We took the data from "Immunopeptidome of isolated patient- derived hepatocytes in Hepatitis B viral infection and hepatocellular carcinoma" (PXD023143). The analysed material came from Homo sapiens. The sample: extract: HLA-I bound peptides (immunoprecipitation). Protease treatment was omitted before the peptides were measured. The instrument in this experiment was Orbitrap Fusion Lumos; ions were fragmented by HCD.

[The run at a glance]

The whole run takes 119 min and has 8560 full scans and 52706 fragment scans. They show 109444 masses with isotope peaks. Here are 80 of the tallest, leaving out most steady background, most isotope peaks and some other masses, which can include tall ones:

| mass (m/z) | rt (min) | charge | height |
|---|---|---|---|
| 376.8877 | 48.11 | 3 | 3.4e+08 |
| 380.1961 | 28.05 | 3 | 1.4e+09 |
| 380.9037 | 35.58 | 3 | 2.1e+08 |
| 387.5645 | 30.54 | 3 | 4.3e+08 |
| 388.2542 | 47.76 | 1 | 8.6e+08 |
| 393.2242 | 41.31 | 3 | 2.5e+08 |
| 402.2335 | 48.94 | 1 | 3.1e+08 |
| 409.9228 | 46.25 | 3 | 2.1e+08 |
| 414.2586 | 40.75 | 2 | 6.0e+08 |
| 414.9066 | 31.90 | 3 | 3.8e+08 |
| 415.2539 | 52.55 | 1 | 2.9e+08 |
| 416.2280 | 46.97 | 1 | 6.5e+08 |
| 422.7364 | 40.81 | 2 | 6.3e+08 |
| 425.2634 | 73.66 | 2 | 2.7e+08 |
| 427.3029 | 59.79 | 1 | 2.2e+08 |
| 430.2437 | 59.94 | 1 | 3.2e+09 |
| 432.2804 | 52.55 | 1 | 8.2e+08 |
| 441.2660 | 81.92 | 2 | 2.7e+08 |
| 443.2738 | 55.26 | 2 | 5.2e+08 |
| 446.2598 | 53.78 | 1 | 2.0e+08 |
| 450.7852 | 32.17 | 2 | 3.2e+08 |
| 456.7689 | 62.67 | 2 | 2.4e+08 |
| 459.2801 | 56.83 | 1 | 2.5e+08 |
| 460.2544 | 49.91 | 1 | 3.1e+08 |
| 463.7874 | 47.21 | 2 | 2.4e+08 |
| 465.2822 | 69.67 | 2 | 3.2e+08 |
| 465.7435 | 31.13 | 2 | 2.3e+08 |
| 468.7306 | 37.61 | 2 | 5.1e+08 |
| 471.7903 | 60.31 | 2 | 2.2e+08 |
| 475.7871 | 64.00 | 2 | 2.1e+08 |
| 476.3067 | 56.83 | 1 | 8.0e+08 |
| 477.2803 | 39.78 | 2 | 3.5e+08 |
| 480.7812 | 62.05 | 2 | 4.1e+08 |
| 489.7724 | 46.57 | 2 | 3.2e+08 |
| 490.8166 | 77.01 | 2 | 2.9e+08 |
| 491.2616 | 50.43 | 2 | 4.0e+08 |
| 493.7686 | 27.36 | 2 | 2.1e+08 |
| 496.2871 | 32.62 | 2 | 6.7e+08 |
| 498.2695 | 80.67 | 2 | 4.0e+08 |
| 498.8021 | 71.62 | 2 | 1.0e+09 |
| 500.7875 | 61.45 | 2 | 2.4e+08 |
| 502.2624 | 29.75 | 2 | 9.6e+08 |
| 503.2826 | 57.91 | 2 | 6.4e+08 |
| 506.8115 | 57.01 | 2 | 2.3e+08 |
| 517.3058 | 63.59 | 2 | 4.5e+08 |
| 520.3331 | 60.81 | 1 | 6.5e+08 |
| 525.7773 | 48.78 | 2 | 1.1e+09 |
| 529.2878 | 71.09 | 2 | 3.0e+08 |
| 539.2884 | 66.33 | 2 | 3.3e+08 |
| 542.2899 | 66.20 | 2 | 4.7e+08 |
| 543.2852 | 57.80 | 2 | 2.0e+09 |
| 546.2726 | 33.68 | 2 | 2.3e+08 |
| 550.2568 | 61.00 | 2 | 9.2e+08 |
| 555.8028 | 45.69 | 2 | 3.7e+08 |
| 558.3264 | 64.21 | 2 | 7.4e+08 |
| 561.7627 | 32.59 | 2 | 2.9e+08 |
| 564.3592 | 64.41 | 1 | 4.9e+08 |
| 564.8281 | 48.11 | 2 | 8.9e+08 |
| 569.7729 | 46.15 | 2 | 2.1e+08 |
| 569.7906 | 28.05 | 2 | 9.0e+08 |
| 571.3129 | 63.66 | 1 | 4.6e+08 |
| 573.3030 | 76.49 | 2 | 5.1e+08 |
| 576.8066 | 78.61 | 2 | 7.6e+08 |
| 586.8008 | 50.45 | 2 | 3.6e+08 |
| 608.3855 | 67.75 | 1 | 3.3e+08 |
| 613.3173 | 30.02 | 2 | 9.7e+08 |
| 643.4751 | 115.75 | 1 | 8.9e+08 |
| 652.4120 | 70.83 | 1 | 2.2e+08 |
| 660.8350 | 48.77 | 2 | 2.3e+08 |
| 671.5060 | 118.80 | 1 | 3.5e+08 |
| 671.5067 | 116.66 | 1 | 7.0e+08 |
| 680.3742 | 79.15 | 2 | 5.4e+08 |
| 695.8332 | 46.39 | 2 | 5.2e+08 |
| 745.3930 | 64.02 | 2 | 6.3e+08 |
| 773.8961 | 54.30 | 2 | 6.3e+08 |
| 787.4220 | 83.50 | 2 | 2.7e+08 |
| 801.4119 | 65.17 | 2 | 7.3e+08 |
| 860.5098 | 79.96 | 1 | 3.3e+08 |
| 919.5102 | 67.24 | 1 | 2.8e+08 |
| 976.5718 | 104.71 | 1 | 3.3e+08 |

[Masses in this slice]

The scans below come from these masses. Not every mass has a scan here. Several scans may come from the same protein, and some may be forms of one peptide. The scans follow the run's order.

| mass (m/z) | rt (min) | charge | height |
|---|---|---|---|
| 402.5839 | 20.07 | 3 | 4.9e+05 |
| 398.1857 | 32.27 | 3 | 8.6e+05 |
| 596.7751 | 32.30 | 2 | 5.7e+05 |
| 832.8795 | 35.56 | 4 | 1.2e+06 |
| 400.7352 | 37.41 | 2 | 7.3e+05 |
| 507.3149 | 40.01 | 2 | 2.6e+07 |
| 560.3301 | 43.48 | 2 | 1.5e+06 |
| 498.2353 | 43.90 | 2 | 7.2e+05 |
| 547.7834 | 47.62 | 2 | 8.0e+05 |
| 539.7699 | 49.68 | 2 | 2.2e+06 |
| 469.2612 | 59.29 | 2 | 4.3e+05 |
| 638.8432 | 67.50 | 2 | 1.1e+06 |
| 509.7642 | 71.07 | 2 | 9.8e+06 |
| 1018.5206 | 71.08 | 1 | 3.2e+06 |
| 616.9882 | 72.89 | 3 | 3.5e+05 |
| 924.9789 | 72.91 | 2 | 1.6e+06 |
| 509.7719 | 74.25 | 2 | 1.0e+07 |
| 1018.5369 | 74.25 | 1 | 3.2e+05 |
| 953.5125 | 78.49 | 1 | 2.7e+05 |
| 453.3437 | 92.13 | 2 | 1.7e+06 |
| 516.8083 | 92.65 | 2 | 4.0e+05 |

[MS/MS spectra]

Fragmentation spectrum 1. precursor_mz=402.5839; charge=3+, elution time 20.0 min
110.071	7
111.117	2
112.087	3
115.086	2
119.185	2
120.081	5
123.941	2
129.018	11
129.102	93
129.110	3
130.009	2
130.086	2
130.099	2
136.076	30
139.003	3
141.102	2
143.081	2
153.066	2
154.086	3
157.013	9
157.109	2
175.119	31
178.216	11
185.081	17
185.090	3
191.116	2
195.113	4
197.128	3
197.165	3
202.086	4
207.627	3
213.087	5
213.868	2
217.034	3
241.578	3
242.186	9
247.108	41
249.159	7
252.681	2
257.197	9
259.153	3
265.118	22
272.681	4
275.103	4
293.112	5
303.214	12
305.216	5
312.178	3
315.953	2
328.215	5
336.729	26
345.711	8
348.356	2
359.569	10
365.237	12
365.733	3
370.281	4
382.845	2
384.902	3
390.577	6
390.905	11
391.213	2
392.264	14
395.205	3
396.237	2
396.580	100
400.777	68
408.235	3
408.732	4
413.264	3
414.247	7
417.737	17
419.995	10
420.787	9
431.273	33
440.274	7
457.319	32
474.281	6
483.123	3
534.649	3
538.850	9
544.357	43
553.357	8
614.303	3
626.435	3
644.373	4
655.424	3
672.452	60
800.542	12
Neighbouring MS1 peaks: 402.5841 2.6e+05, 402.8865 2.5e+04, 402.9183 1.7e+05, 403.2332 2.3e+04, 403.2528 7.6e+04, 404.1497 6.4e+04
Proposed peptides:
#1 EYIKKIQKR	very strong, 99%
Assignments:
R-NH3 immonium	112.087
Y immonium	136.076
y1-H2O	157.109
y1	175.119
y3-NH3^2+	207.627
int. IK	242.186
int. KK	257.197
a2	265.118
y4^2+	272.681
b2-H2O	275.103
b2	293.112
y2	303.214
y7^3+	305.216
y5-NH3^2+	328.215
y5^2+	336.729
y8^3+	359.569
int. IKK	370.281
y6-NH3^2+	392.264
prec-H2O^3+	396.580
y6^2+	400.777
y3-H2O	413.264
y3-NH3	414.247
y3	431.273
y7^2+	457.319
y8^2+	538.850
y4	544.357
b5-H2O	644.373
y5-NH3	655.424
y5	672.452
y6	800.542

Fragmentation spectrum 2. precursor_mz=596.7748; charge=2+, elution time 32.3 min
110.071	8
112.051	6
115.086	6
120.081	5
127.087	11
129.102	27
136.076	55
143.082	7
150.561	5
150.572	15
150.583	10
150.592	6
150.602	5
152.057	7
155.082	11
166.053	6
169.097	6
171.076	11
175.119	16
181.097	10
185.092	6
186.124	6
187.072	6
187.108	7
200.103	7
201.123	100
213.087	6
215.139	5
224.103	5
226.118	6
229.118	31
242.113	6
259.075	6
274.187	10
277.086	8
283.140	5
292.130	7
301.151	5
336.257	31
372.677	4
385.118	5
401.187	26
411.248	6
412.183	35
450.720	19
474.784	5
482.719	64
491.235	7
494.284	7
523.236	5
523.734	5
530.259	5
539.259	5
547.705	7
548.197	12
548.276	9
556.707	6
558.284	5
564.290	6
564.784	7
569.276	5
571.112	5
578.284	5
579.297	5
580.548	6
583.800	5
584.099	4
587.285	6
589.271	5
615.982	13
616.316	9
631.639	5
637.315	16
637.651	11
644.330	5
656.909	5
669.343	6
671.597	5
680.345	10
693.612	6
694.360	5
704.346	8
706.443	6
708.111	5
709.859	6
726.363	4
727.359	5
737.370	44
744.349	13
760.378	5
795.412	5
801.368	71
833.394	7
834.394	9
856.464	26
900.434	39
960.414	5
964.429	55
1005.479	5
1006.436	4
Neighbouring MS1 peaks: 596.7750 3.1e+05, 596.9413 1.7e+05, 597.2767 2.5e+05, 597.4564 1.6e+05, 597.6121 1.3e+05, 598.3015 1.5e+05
Proposed peptides:
#1 DIYGGEM[Oxidation]HVR	very strong, 99%
Assignments:
H immonium	110.071
Y immonium	136.076
y1	175.119
a2	201.123
b2	229.118
y2	274.187
y6^2+	372.677
y7^2+	401.187
y3	411.248
y8-CH4SO^2+	450.720
y8^2+	482.719
y4-CH4SO	494.284
y9-H2O^2+	530.259
y9^2+	539.259
y4	558.284
y6-CH4SO	680.345
y7-CH4SO	737.370
y6	744.349
y7	801.368
y8-CH4SO	900.434
y8	964.429

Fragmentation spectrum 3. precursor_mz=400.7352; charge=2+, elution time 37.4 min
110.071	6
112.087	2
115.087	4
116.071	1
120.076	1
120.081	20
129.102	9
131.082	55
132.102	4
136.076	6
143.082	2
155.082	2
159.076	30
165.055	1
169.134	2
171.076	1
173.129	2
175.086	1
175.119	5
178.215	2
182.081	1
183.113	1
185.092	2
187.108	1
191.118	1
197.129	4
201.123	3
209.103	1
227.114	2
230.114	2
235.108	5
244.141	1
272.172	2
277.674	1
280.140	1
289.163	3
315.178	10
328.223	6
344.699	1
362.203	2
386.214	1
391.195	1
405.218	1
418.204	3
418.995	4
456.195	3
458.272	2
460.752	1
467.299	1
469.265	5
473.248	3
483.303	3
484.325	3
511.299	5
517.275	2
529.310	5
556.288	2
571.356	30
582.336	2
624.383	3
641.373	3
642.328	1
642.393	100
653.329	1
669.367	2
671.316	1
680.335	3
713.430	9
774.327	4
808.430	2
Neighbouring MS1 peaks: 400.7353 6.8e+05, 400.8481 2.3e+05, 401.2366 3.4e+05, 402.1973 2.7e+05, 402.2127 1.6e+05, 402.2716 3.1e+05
Proposed peptides:
#1 SAASRPVL	very strong, 99%
Assignments:
R-NH3 immonium	112.087
int. AA-CO	115.087
a2	131.082
y1	132.102
int. AA	143.082
b2	159.076
int. PV-CO	169.134
int. PV	197.129
b3	230.114
int. SR	244.141
int. ASR	315.178
y3	328.223
int. AASR	386.214
y4-NH3	467.299
b5	473.248
y4	484.325
y5	571.356
y6-H2O	624.383
a7	641.373
y6	642.393
b7	669.367
y7	713.430

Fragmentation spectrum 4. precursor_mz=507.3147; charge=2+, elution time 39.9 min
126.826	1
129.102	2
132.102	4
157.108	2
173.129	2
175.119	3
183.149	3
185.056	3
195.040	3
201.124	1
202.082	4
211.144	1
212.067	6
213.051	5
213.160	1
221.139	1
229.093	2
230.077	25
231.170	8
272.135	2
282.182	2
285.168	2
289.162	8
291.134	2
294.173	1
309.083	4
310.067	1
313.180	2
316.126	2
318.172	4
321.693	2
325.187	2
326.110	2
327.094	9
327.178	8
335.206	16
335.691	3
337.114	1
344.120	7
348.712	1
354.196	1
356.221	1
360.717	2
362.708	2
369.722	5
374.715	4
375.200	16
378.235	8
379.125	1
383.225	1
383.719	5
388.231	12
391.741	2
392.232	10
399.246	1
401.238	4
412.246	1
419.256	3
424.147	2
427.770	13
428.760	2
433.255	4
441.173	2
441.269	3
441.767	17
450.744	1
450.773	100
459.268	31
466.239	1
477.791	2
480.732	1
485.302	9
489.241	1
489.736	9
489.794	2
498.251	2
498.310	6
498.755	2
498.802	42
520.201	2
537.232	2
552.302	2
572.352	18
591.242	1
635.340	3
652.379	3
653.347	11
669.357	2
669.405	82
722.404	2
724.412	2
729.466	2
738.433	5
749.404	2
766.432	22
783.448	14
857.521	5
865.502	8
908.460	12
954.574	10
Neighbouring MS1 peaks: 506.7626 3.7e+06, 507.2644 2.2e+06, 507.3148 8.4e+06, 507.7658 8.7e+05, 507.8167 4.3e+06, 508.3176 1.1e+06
Proposed peptides:
#1 RQRQTIVI	strong, 95%
Assignments:
y1	132.102
y2-H2O	213.160
y2	231.170
b2	285.168
b5-NH3^2+	327.178
b5^2+	335.691
b6-H2O^2+	383.225
b6-NH3^2+	383.719
b6^2+	392.232
b7-NH3^2+	433.255
b3	441.269
b7^2+	441.767
prec-H2O^2+	498.310
prec-NH3^2+	498.802
b4-NH3	552.302
b5-NH3	653.347
y6	729.466
b6-NH3	766.432
y7	857.521
b7-NH3	865.502
Looks chimeric with: DNNPLAVNR [z=2] - y1 175.119, b2 230.077, y2 289.162, b3 344.120, y3 388.231, b4 441.173, y4 459.268, y5 572.352, y6 669.405, y7 783.448

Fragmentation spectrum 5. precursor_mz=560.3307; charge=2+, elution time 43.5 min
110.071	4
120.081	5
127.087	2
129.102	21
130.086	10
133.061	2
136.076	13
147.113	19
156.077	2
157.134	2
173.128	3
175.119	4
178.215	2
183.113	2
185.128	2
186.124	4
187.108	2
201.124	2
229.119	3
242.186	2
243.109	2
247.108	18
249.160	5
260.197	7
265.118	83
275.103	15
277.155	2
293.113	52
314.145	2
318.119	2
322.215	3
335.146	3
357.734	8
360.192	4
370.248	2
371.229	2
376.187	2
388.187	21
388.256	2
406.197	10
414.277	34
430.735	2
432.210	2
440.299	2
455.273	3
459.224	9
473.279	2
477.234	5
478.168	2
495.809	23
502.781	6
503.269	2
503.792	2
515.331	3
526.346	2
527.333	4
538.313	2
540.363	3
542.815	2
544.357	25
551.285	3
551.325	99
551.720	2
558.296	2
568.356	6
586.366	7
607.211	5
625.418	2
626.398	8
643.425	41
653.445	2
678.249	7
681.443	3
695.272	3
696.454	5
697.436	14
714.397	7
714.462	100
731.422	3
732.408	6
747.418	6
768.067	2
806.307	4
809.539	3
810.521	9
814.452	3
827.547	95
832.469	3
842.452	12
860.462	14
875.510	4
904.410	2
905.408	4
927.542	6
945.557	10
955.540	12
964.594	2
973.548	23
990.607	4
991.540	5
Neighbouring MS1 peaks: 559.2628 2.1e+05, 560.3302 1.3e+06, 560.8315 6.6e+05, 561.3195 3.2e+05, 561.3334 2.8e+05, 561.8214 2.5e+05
Proposed peptides:
#1 EYLAVRQLK	very strong, 99%
Assignments:
y1-H2O	129.102
y1-NH3	130.086
Y immonium	136.076
y1	147.113
int. LA-CO	157.134
int. LA	185.128
y2-H2O	242.186
int. YL-CO	249.160
y2	260.197
a2	265.118
b2-H2O	275.103
int. YL	277.155
b2	293.113
y5^2+	322.215
y6^2+	357.734
y3-H2O	370.248
y3-NH3	371.229
b3-H2O	388.187
y3	388.256
b3	406.197
y7^2+	414.277
b7^2+	430.735
int. LAVR	440.299
int. AVRQ	455.273
b4-H2O	459.224
b4	477.234
y8^2+	495.809
y4-H2O	526.346
y4-NH3	527.333
y4	544.357
prec-H2O^2+	551.325
b5-H2O	558.296
y5-NH3	626.398
y5	643.425
y6-NH3	697.436
b6-H2O	714.397
y6	714.462
b6	732.408
y7-NH3	810.521
y7	827.547
a7	832.469
b7-H2O	842.452
b7	860.462
a8	945.557
b8-H2O	955.540
b8	973.548
y8	990.607

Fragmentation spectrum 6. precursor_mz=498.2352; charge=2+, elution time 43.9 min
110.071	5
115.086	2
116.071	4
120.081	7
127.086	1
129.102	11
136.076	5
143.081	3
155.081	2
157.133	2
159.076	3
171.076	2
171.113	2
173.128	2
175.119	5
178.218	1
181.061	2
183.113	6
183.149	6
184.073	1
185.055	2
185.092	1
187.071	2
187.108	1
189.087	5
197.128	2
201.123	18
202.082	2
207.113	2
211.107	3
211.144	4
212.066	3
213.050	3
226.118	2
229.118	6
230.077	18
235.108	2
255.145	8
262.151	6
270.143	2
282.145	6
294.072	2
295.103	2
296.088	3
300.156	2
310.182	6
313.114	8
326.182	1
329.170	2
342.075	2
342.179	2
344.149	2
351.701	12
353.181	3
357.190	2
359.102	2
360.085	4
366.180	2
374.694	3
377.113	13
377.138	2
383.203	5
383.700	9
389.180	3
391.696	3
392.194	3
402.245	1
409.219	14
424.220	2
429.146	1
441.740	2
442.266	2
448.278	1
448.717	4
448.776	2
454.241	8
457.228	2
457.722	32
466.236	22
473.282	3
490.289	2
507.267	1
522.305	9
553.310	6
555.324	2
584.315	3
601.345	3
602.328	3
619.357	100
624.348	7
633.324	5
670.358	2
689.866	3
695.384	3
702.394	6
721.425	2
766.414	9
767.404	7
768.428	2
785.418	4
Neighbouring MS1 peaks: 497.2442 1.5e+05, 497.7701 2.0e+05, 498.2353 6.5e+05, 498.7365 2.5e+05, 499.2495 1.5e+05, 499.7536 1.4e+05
Proposed peptides:
#1 DNM[Oxidation]PIFSR	very strong, 99%
Assignments:
F immonium	120.081
y1	175.119
a2	202.082
b2-H2O	212.066
b2-NH3	213.050
b2	230.077
y2	262.151
y5^2+	310.182
b3-CH4SO	313.114
y6-CH4SO^2+	351.701
b3-H2O	359.102
b3-NH3	360.085
y6-H2O^2+	374.694
b3	377.113
y6^2+	383.700
y3-NH3	392.194
y3	409.219
prec-CH4SO^2+	466.236
y4	522.305
y5-H2O	601.345
y5-NH3	602.328
y5	619.357
y6-CH4SO	702.394

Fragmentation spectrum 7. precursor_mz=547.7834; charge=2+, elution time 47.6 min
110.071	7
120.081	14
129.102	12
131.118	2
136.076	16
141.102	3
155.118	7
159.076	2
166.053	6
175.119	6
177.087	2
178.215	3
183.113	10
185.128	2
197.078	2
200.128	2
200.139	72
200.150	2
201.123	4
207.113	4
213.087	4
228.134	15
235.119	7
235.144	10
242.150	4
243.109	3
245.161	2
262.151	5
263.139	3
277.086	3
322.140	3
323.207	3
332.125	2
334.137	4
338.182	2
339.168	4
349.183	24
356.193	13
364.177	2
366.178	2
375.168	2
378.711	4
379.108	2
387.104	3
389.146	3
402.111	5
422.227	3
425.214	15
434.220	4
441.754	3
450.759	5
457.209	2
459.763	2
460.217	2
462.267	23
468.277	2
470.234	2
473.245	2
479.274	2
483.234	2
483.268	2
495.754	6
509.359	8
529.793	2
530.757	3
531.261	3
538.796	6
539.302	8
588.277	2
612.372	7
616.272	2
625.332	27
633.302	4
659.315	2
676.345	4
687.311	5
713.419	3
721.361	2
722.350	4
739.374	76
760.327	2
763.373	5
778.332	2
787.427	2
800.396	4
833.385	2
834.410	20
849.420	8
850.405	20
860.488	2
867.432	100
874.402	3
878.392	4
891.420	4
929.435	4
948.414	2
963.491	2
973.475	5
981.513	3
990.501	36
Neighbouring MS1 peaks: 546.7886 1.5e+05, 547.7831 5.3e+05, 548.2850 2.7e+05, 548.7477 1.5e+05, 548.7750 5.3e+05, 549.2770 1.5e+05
Proposed peptides:
#1 NLQNYISSR	very strong, 99%
Assignments:
Y immonium	136.076
y1	175.119
int. IS-H2O	183.113
a2	200.139
int. IS	201.123
b2	228.134
int. LQ	242.150
int. QN	243.109
y2	262.151
b3-H2O	338.182
b3-NH3	339.168
y3	349.183
b3	356.193
y7-H2O^2+	425.214
y7^2+	434.220
y4	462.267
b4	470.234
b5-NH3	616.272
y5	625.332
b5	633.302
y6-H2O	721.361
y6-NH3	722.350
y6	739.374
y7-H2O	849.420
y7-NH3	850.405
y7	867.432
y8-NH3	963.491

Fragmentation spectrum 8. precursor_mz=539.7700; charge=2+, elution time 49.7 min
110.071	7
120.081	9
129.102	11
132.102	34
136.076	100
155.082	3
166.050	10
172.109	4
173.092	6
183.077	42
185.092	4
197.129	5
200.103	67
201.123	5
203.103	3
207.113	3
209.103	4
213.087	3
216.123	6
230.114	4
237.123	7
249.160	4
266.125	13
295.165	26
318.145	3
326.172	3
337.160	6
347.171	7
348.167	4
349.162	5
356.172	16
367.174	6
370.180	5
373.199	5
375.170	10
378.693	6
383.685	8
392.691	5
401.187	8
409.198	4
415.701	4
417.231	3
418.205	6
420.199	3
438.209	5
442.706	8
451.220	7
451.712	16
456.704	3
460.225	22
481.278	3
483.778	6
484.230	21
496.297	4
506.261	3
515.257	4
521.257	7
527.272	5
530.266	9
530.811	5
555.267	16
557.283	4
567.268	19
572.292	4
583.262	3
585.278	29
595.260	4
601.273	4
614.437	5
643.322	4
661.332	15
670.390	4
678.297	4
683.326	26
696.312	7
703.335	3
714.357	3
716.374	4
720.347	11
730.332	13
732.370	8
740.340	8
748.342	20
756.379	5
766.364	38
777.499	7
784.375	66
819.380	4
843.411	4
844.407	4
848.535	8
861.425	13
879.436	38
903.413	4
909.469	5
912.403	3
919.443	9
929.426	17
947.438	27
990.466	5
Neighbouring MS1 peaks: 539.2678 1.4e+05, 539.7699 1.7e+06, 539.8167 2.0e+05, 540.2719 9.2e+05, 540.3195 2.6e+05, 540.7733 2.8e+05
Proposed peptides:
#1 AQFAHQTYI	very strong, 99%
Assignments:
H immonium	110.071
F immonium	120.081
y1	132.102
Y immonium	136.076
a2	172.109
b2-NH3	183.077
b2	200.103
int. AH	209.103
int. QT	230.114
int. HQ	266.125
y2	295.165
int. AHQ	337.160
b3	347.171
int. HQT-H2O	349.162
int. FAH	356.172
int. HQT	367.174
b7-H2O^2+	383.685
b7^2+	392.691
b4	418.205
int. AHQT	438.209
int. QFAH	484.230
y4-H2O	506.261
a5	527.272
b5	555.267
y5-H2O	643.322
y5	661.332
b6	683.326
y6-H2O	714.357
y6	732.370
a7	756.379
b7-H2O	766.364
b7	784.375
y7-H2O	861.425
y7	879.436
a8	919.443
b8-H2O	929.426
b8	947.438
y8-NH3	990.466

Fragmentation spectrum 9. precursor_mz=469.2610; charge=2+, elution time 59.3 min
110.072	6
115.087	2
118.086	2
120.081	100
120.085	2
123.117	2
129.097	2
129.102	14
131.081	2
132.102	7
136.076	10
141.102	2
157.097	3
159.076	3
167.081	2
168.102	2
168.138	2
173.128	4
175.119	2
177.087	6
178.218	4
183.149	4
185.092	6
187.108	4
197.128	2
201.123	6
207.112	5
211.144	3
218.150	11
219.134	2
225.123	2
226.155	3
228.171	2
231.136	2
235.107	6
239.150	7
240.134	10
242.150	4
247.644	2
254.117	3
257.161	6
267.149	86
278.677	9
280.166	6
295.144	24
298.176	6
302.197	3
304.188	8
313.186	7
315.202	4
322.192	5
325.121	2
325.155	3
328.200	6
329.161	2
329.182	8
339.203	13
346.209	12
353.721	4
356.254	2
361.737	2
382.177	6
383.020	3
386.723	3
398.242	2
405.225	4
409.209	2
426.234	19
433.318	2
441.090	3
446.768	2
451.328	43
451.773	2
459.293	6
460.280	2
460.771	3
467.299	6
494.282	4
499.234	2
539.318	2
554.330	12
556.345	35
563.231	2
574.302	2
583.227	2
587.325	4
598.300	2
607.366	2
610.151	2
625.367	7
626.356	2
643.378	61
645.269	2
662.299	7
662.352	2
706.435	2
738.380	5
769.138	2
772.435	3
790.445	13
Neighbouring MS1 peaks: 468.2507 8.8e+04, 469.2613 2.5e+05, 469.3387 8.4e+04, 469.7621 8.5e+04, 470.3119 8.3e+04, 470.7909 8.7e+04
Proposed peptides:
#1 FFSPLQKA	very strong, 99%
Assignments:
F immonium	120.081
int. SP-CO	157.097
int. SP-H2O	167.081
int. PL-CO	183.149
int. SP	185.092
y2-NH3	201.123
int. FS-CO	207.112
int. PL	211.144
y2	218.150
int. FS	235.107
int. LQ	242.150
int. QK	257.161
a2	267.149
y5^2+	278.677
int. SPL-H2O	280.166
b2	295.144
int. SPL	298.176
y6-H2O^2+	313.186
y6^2+	322.192
y3-H2O	328.200
y3-NH3	329.182
int. PLQ	339.203
y3	346.209
b3	382.177
y7-H2O^2+	386.723
int. SPLQ	426.234
y4	459.293
int. PLQK	467.299
y5-NH3	539.318
y5	556.345
b5-H2O	574.302
y6-H2O	625.367
y6-NH3	626.356
y6	643.378
y7-H2O	772.435
y7	790.445

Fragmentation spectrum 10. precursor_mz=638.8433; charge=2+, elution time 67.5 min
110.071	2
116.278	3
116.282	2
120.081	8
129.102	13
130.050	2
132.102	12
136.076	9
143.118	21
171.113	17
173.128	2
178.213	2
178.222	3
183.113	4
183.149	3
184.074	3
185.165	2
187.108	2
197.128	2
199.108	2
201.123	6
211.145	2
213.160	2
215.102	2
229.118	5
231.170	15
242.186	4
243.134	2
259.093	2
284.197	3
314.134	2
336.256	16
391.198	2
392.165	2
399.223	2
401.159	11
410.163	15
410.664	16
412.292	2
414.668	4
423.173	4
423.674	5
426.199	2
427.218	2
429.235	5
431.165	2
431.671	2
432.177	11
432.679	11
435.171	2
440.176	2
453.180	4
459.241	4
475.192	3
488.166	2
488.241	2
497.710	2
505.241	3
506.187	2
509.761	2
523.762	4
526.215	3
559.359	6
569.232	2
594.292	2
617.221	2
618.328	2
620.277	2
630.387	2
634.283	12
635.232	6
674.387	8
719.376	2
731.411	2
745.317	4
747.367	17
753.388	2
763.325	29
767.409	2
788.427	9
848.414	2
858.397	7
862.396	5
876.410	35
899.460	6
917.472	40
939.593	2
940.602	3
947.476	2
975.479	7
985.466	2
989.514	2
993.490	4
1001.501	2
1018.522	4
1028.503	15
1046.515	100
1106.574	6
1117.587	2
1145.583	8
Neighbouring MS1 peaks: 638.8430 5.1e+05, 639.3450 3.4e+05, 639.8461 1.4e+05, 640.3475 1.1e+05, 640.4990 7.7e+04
Proposed peptides:
#1 AVIKFDGGEEVL	very strong, 99%
Assignments:
F immonium	120.081
y1	132.102
a2	143.118
b2	171.113
int. EV-CO	201.123
y2-H2O	213.160
int. EV	229.118
y2	231.170
int. IK	242.186
int. EE	259.093
b3	284.197
int. KFD	391.198
b4	412.292
b9^2+	459.241
y9-H2O^2+	488.241
b10^2+	523.762
b5	559.359
b6	674.387
b7	731.411
b8	788.427
b9-H2O	899.460
b9	917.472
y9-H2O	975.479
y9	993.490
a10	1018.522
b10-H2O	1028.503
b10	1046.515
y10	1106.574
a11	1117.587
b11	1145.583

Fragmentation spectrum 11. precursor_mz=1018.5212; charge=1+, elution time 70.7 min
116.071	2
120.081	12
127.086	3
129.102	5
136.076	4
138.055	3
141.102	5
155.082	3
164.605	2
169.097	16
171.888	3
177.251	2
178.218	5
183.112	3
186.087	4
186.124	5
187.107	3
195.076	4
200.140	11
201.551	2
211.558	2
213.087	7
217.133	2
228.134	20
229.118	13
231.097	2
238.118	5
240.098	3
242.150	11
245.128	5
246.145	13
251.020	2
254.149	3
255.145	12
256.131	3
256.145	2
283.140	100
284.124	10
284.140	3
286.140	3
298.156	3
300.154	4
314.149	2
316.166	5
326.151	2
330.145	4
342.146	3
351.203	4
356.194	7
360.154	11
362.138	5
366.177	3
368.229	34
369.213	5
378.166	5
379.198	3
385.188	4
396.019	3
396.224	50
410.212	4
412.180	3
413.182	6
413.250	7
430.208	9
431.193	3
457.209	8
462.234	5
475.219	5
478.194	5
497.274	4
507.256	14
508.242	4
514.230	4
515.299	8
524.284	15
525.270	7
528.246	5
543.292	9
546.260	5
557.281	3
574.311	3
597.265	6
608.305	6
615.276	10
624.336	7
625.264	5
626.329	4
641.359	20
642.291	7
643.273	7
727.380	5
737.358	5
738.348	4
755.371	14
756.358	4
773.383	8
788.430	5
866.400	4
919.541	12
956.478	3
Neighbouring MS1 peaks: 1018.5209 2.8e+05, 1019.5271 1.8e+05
Proposed peptides:
#1 ETFPANIQV	very strong, 99%
Assignments:
F immonium	120.081
y2-H2O	228.134
b2	231.097
y2	246.145
b3	378.166
b4-H2O	457.209
b4	475.219
b5-H2O	528.246
b5	546.260
y6-NH3	624.336
y6	641.359
b6-H2O	642.291
b6-NH3	643.273
b7-H2O	755.371
b7-NH3	756.358
b7	773.383
y7	788.430

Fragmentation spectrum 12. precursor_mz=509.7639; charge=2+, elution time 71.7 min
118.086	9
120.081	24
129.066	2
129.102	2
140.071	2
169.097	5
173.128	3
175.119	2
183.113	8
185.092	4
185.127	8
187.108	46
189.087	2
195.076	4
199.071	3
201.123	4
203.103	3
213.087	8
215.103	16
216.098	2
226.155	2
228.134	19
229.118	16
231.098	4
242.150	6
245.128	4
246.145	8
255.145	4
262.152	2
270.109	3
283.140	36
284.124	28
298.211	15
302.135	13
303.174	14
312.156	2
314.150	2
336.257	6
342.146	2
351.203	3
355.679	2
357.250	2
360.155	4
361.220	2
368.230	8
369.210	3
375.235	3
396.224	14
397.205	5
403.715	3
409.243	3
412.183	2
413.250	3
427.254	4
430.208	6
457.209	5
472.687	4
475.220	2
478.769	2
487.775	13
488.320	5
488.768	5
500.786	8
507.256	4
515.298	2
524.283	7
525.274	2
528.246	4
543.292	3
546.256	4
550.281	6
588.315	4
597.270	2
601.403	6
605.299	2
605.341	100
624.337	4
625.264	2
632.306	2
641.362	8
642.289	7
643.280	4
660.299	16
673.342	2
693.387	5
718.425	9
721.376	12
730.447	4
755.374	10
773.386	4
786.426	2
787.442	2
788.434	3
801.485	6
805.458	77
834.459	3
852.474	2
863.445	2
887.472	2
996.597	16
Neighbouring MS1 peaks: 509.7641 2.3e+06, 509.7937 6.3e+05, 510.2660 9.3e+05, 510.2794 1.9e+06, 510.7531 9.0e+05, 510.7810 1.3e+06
The same neutral mass as scan 11, at another charge. Recurring here: scan 11's b2, b4, b5, b7, y2, y6 and y7.
Proposed peptides:
#1 ETFPANIQV	very strong, 99%
Assignments:
y1	118.086
F immonium	120.081
a2	203.103
b2-H2O	213.087
y2-H2O	228.134
y2-NH3	229.118
b2	231.098
y2	246.145
b3-H2O	360.155
b4-H2O	457.209
b4	475.220
b5-H2O	528.246
b5	546.256
y6-NH3	624.337
a6	632.306
y6	641.362
b6-H2O	642.289
b6	660.299
b7-H2O	755.374
b7	773.386
y7	788.434

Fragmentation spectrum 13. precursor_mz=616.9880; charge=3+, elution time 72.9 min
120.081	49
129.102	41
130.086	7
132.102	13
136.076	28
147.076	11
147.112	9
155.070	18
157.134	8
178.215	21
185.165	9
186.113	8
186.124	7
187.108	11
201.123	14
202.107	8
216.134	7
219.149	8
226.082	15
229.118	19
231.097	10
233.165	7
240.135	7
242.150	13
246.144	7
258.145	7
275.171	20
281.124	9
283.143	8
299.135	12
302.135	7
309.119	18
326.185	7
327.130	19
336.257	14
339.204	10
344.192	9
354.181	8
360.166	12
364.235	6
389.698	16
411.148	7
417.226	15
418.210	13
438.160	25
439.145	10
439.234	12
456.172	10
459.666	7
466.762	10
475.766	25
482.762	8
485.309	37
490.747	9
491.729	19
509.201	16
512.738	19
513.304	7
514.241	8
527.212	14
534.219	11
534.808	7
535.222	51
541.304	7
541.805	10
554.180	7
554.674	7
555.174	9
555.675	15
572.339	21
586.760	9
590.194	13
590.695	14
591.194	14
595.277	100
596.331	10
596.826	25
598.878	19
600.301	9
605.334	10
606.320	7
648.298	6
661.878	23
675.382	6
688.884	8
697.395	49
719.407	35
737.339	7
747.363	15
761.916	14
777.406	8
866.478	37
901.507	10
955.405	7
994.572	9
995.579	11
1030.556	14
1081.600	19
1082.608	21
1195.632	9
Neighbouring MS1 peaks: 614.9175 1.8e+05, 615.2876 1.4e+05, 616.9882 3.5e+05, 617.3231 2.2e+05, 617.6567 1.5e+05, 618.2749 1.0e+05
Proposed peptides:
#1 [Gln->pyro-Glu]-QNTEALQSKFFSPLQK	very strong, 99%
Assignments:
F immonium	120.081
y1-H2O	129.102
y1-NH3	130.086
y1	147.112
b2	226.082
y2-NH3	258.145
y2	275.171
a3	299.135
int. TEA	302.135
b3-H2O	309.119
int. QSK-H2O	326.185
b3	327.130
int. PLQ	339.204
int. QSK	344.192
b4-H2O	438.160
b4-NH3	439.145
b4	456.172
y4	485.309
b5-H2O	509.201
b5	527.212
y9^2+	541.304
y5	572.339
y10-H2O^2+	596.331
y10-NH3^2+	596.826
y10^2+	605.334
y11^2+	661.878
y12-NH3^2+	688.884
y12^2+	697.395
y6	719.407
y13^2+	761.916
y7	866.478
y8	994.572
y8 M+1	995.579
y9	1081.600
y9 M+1	1082.608

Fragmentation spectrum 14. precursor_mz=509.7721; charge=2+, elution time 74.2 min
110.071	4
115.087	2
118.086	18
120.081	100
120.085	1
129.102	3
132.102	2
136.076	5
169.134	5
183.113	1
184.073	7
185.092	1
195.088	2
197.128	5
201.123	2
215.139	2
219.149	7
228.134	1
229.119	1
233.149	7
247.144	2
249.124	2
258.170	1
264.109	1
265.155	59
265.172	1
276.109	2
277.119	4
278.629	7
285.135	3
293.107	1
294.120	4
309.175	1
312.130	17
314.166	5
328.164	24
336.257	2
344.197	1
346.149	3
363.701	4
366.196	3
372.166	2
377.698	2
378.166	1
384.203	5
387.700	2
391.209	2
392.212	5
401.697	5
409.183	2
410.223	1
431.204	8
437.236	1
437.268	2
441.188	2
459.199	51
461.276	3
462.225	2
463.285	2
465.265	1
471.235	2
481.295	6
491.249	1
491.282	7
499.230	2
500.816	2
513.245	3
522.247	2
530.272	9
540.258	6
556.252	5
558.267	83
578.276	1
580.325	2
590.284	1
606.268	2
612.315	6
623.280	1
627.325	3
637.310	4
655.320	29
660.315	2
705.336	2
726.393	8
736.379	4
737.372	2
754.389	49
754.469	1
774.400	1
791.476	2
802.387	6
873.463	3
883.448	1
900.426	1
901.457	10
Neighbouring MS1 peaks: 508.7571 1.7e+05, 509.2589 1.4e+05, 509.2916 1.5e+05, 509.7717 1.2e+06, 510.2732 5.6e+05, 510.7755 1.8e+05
Proposed peptides:
#1 SSHFVPVFV	very strong, 99%
Assignments:
H immonium	110.071
y1	118.086
F immonium	120.081
int. VP-CO	169.134
int. VP	197.128
y2-H2O	247.144
y2	265.155
int. HF	285.135
b3-H2O	294.120
b3	312.130
b6^2+	328.164
int. FVP	344.197
int. SHF	372.166
b7^2+	377.698
int. HFV	384.203
a4	431.204
b4-H2O	441.188
b4	459.199
y4	461.276
int. SHFV	471.235
a5	530.272
b5-H2O	540.258
b5	558.267
a6	627.325
b6-H2O	637.310
b6	655.320
a7	726.393
b7-H2O	736.379
b7	754.389
a8	873.463
b8-H2O	883.448
b8	901.457

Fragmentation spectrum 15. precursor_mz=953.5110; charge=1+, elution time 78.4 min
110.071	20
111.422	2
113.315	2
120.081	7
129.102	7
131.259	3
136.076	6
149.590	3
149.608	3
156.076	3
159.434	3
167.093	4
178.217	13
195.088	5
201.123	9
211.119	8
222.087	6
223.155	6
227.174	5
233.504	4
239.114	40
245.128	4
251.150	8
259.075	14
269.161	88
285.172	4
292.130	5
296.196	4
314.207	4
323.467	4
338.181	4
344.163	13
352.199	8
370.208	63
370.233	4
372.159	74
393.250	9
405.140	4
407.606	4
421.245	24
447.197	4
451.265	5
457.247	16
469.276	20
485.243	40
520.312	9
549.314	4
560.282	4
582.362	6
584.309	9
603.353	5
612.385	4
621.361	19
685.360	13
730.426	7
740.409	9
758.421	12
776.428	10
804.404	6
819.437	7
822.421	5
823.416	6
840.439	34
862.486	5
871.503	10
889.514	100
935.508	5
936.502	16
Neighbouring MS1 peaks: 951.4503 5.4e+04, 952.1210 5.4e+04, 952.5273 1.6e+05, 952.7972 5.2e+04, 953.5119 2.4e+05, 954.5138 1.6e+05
Proposed peptides:
#1 [Gln->pyro-Glu]-QM[Oxidation]LLVTHI	very strong, 99%
Assignments:
H immonium	110.071
int. VT	201.123
int. TH-CO	211.119
int. LL	227.174
int. TH	239.114
y2-H2O	251.150
b2	259.075
y2	269.161
int. LVT-H2O	296.196
int. LVT	314.207
int. VTH	338.181
a3	344.163
y3-H2O	352.199
y3	370.208
b3	372.159
b4-CH4SO	421.245
y4-H2O	451.265
a4	457.247
y4	469.276
b4	485.243
b5-CH4SO	520.312
y5	582.362
b5	584.309
b6-CH4SO	621.361
b6	685.360
b7-CH4SO	758.421
b7-H2O	804.404
b7	822.421
prec-CH4SO	889.514
prec-H2O	935.508

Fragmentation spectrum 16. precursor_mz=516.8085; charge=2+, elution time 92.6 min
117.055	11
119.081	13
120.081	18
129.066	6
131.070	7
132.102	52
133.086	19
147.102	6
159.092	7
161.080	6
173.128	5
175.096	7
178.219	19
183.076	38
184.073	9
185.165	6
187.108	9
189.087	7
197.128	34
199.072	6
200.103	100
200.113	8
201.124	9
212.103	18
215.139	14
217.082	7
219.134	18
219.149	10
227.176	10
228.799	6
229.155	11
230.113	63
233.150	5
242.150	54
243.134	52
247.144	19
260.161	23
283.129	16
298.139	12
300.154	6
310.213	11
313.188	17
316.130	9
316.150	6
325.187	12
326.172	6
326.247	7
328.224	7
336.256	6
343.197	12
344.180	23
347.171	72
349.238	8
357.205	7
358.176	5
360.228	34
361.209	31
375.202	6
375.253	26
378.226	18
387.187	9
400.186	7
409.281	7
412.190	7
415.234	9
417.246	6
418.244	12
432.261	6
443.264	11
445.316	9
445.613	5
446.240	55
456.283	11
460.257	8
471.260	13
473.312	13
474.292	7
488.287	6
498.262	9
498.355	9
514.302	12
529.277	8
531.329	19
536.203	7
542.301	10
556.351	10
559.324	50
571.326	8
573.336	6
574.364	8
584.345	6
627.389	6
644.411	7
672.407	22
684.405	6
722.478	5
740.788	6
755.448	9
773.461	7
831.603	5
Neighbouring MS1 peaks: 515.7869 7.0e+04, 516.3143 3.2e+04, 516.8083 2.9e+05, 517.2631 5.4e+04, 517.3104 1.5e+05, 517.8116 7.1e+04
Proposed peptides:
#1 AQFVLLTQI	very strong, 99%
Assignments:
F immonium	120.081
y1	132.102
b2-NH3	183.076
b2	200.103
y2-H2O	242.150
y2-NH3	243.134
y2	260.161
int. LLT-H2O	310.213
int. VLL	326.247
int. LLT	328.224
y3-H2O	343.197
y3-NH3	344.180
b3	347.171
int. FVL	360.228
y3	361.209
int. QFV	375.202
a4	418.244
b4	446.240
y4-H2O	456.283
int. FVLL	473.312
y4	474.292
int. QFVL	488.287
a5	531.329
b5-NH3	542.301
b5	559.324
a6	644.411
b6	672.407
b7-H2O	755.448
b7	773.461

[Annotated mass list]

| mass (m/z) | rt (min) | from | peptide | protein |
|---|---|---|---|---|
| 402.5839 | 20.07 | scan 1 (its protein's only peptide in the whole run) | EYIKKIQKR | SPEF2 (rests on one peptide) |
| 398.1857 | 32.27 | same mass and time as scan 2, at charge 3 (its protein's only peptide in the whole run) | DIYGGEM[Oxidation]HVR | OCLN (rests on one peptide) |
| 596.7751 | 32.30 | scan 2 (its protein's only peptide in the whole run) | DIYGGEM[Oxidation]HVR | OCLN (rests on one peptide) |
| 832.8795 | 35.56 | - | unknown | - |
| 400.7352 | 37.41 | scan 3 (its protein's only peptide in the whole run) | SAASRPVL | AP4M1 (rests on one peptide) |
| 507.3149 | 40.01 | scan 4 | RQRQTIVI | HIPK2 |
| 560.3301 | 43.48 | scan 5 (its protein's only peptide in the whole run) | EYLAVRQLK | LONP2 (rests on one peptide) |
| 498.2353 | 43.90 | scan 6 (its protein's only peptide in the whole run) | DNM[Oxidation]PIFSR | HMCN1 (rests on one peptide) |
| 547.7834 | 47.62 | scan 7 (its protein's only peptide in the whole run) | NLQNYISSR | CNK3/IPCEF1 (or a close relative) (rests on one peptide) |
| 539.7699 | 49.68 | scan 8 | AQFAHQTYI | HIPK2 |
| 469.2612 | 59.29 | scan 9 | FFSPLQKA | DECR1 |
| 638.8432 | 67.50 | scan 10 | AVIKFDGGEEVL | DECR1 |
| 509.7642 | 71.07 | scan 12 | ETFPANIQV | ECPAS |
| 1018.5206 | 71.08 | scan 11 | ETFPANIQV | ECPAS |
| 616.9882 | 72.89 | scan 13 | [Gln->pyro-Glu]-QNTEALQSKFFSPLQK | DECR1 |
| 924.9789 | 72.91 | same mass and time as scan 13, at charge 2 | [Gln->pyro-Glu]-QNTEALQSKFFSPLQK | DECR1 |
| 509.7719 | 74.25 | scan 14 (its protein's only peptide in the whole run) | SSHFVPVFV | ICAM3 (rests on one peptide) |
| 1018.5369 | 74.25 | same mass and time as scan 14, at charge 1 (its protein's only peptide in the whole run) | SSHFVPVFV | ICAM3 (rests on one peptide) |
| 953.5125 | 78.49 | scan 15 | [Gln->pyro-Glu]-QM[Oxidation]LLVTHI | DPY19L1 |
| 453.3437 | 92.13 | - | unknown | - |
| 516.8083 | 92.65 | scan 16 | AQFVLLTQI | DPY19L1 |

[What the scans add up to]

- Scans 4 and 8: 2 peptides of Homeodomain-interacting protein kinase 2 (HIPK2, Q9H2X6). These scans cover residues 870-877 and 1165-1173 of its 1198 residues.
- Scans 9, 10 and 13: 3 peptides of 2,4-dienoyl-CoA reductase [(3E)-enoyl-CoA-producing], mitochondrial (DECR1, Q16698). These scans cover residues 34-50 and 295-306 of its 335 residues.
- Scans 15 and 16: 2 peptides of Protein C-mannosyl-transferase DPY19L1 (DPY19L1, Q2PZI1). These scans cover residues 223-230 and 258-266 of its 675 residues.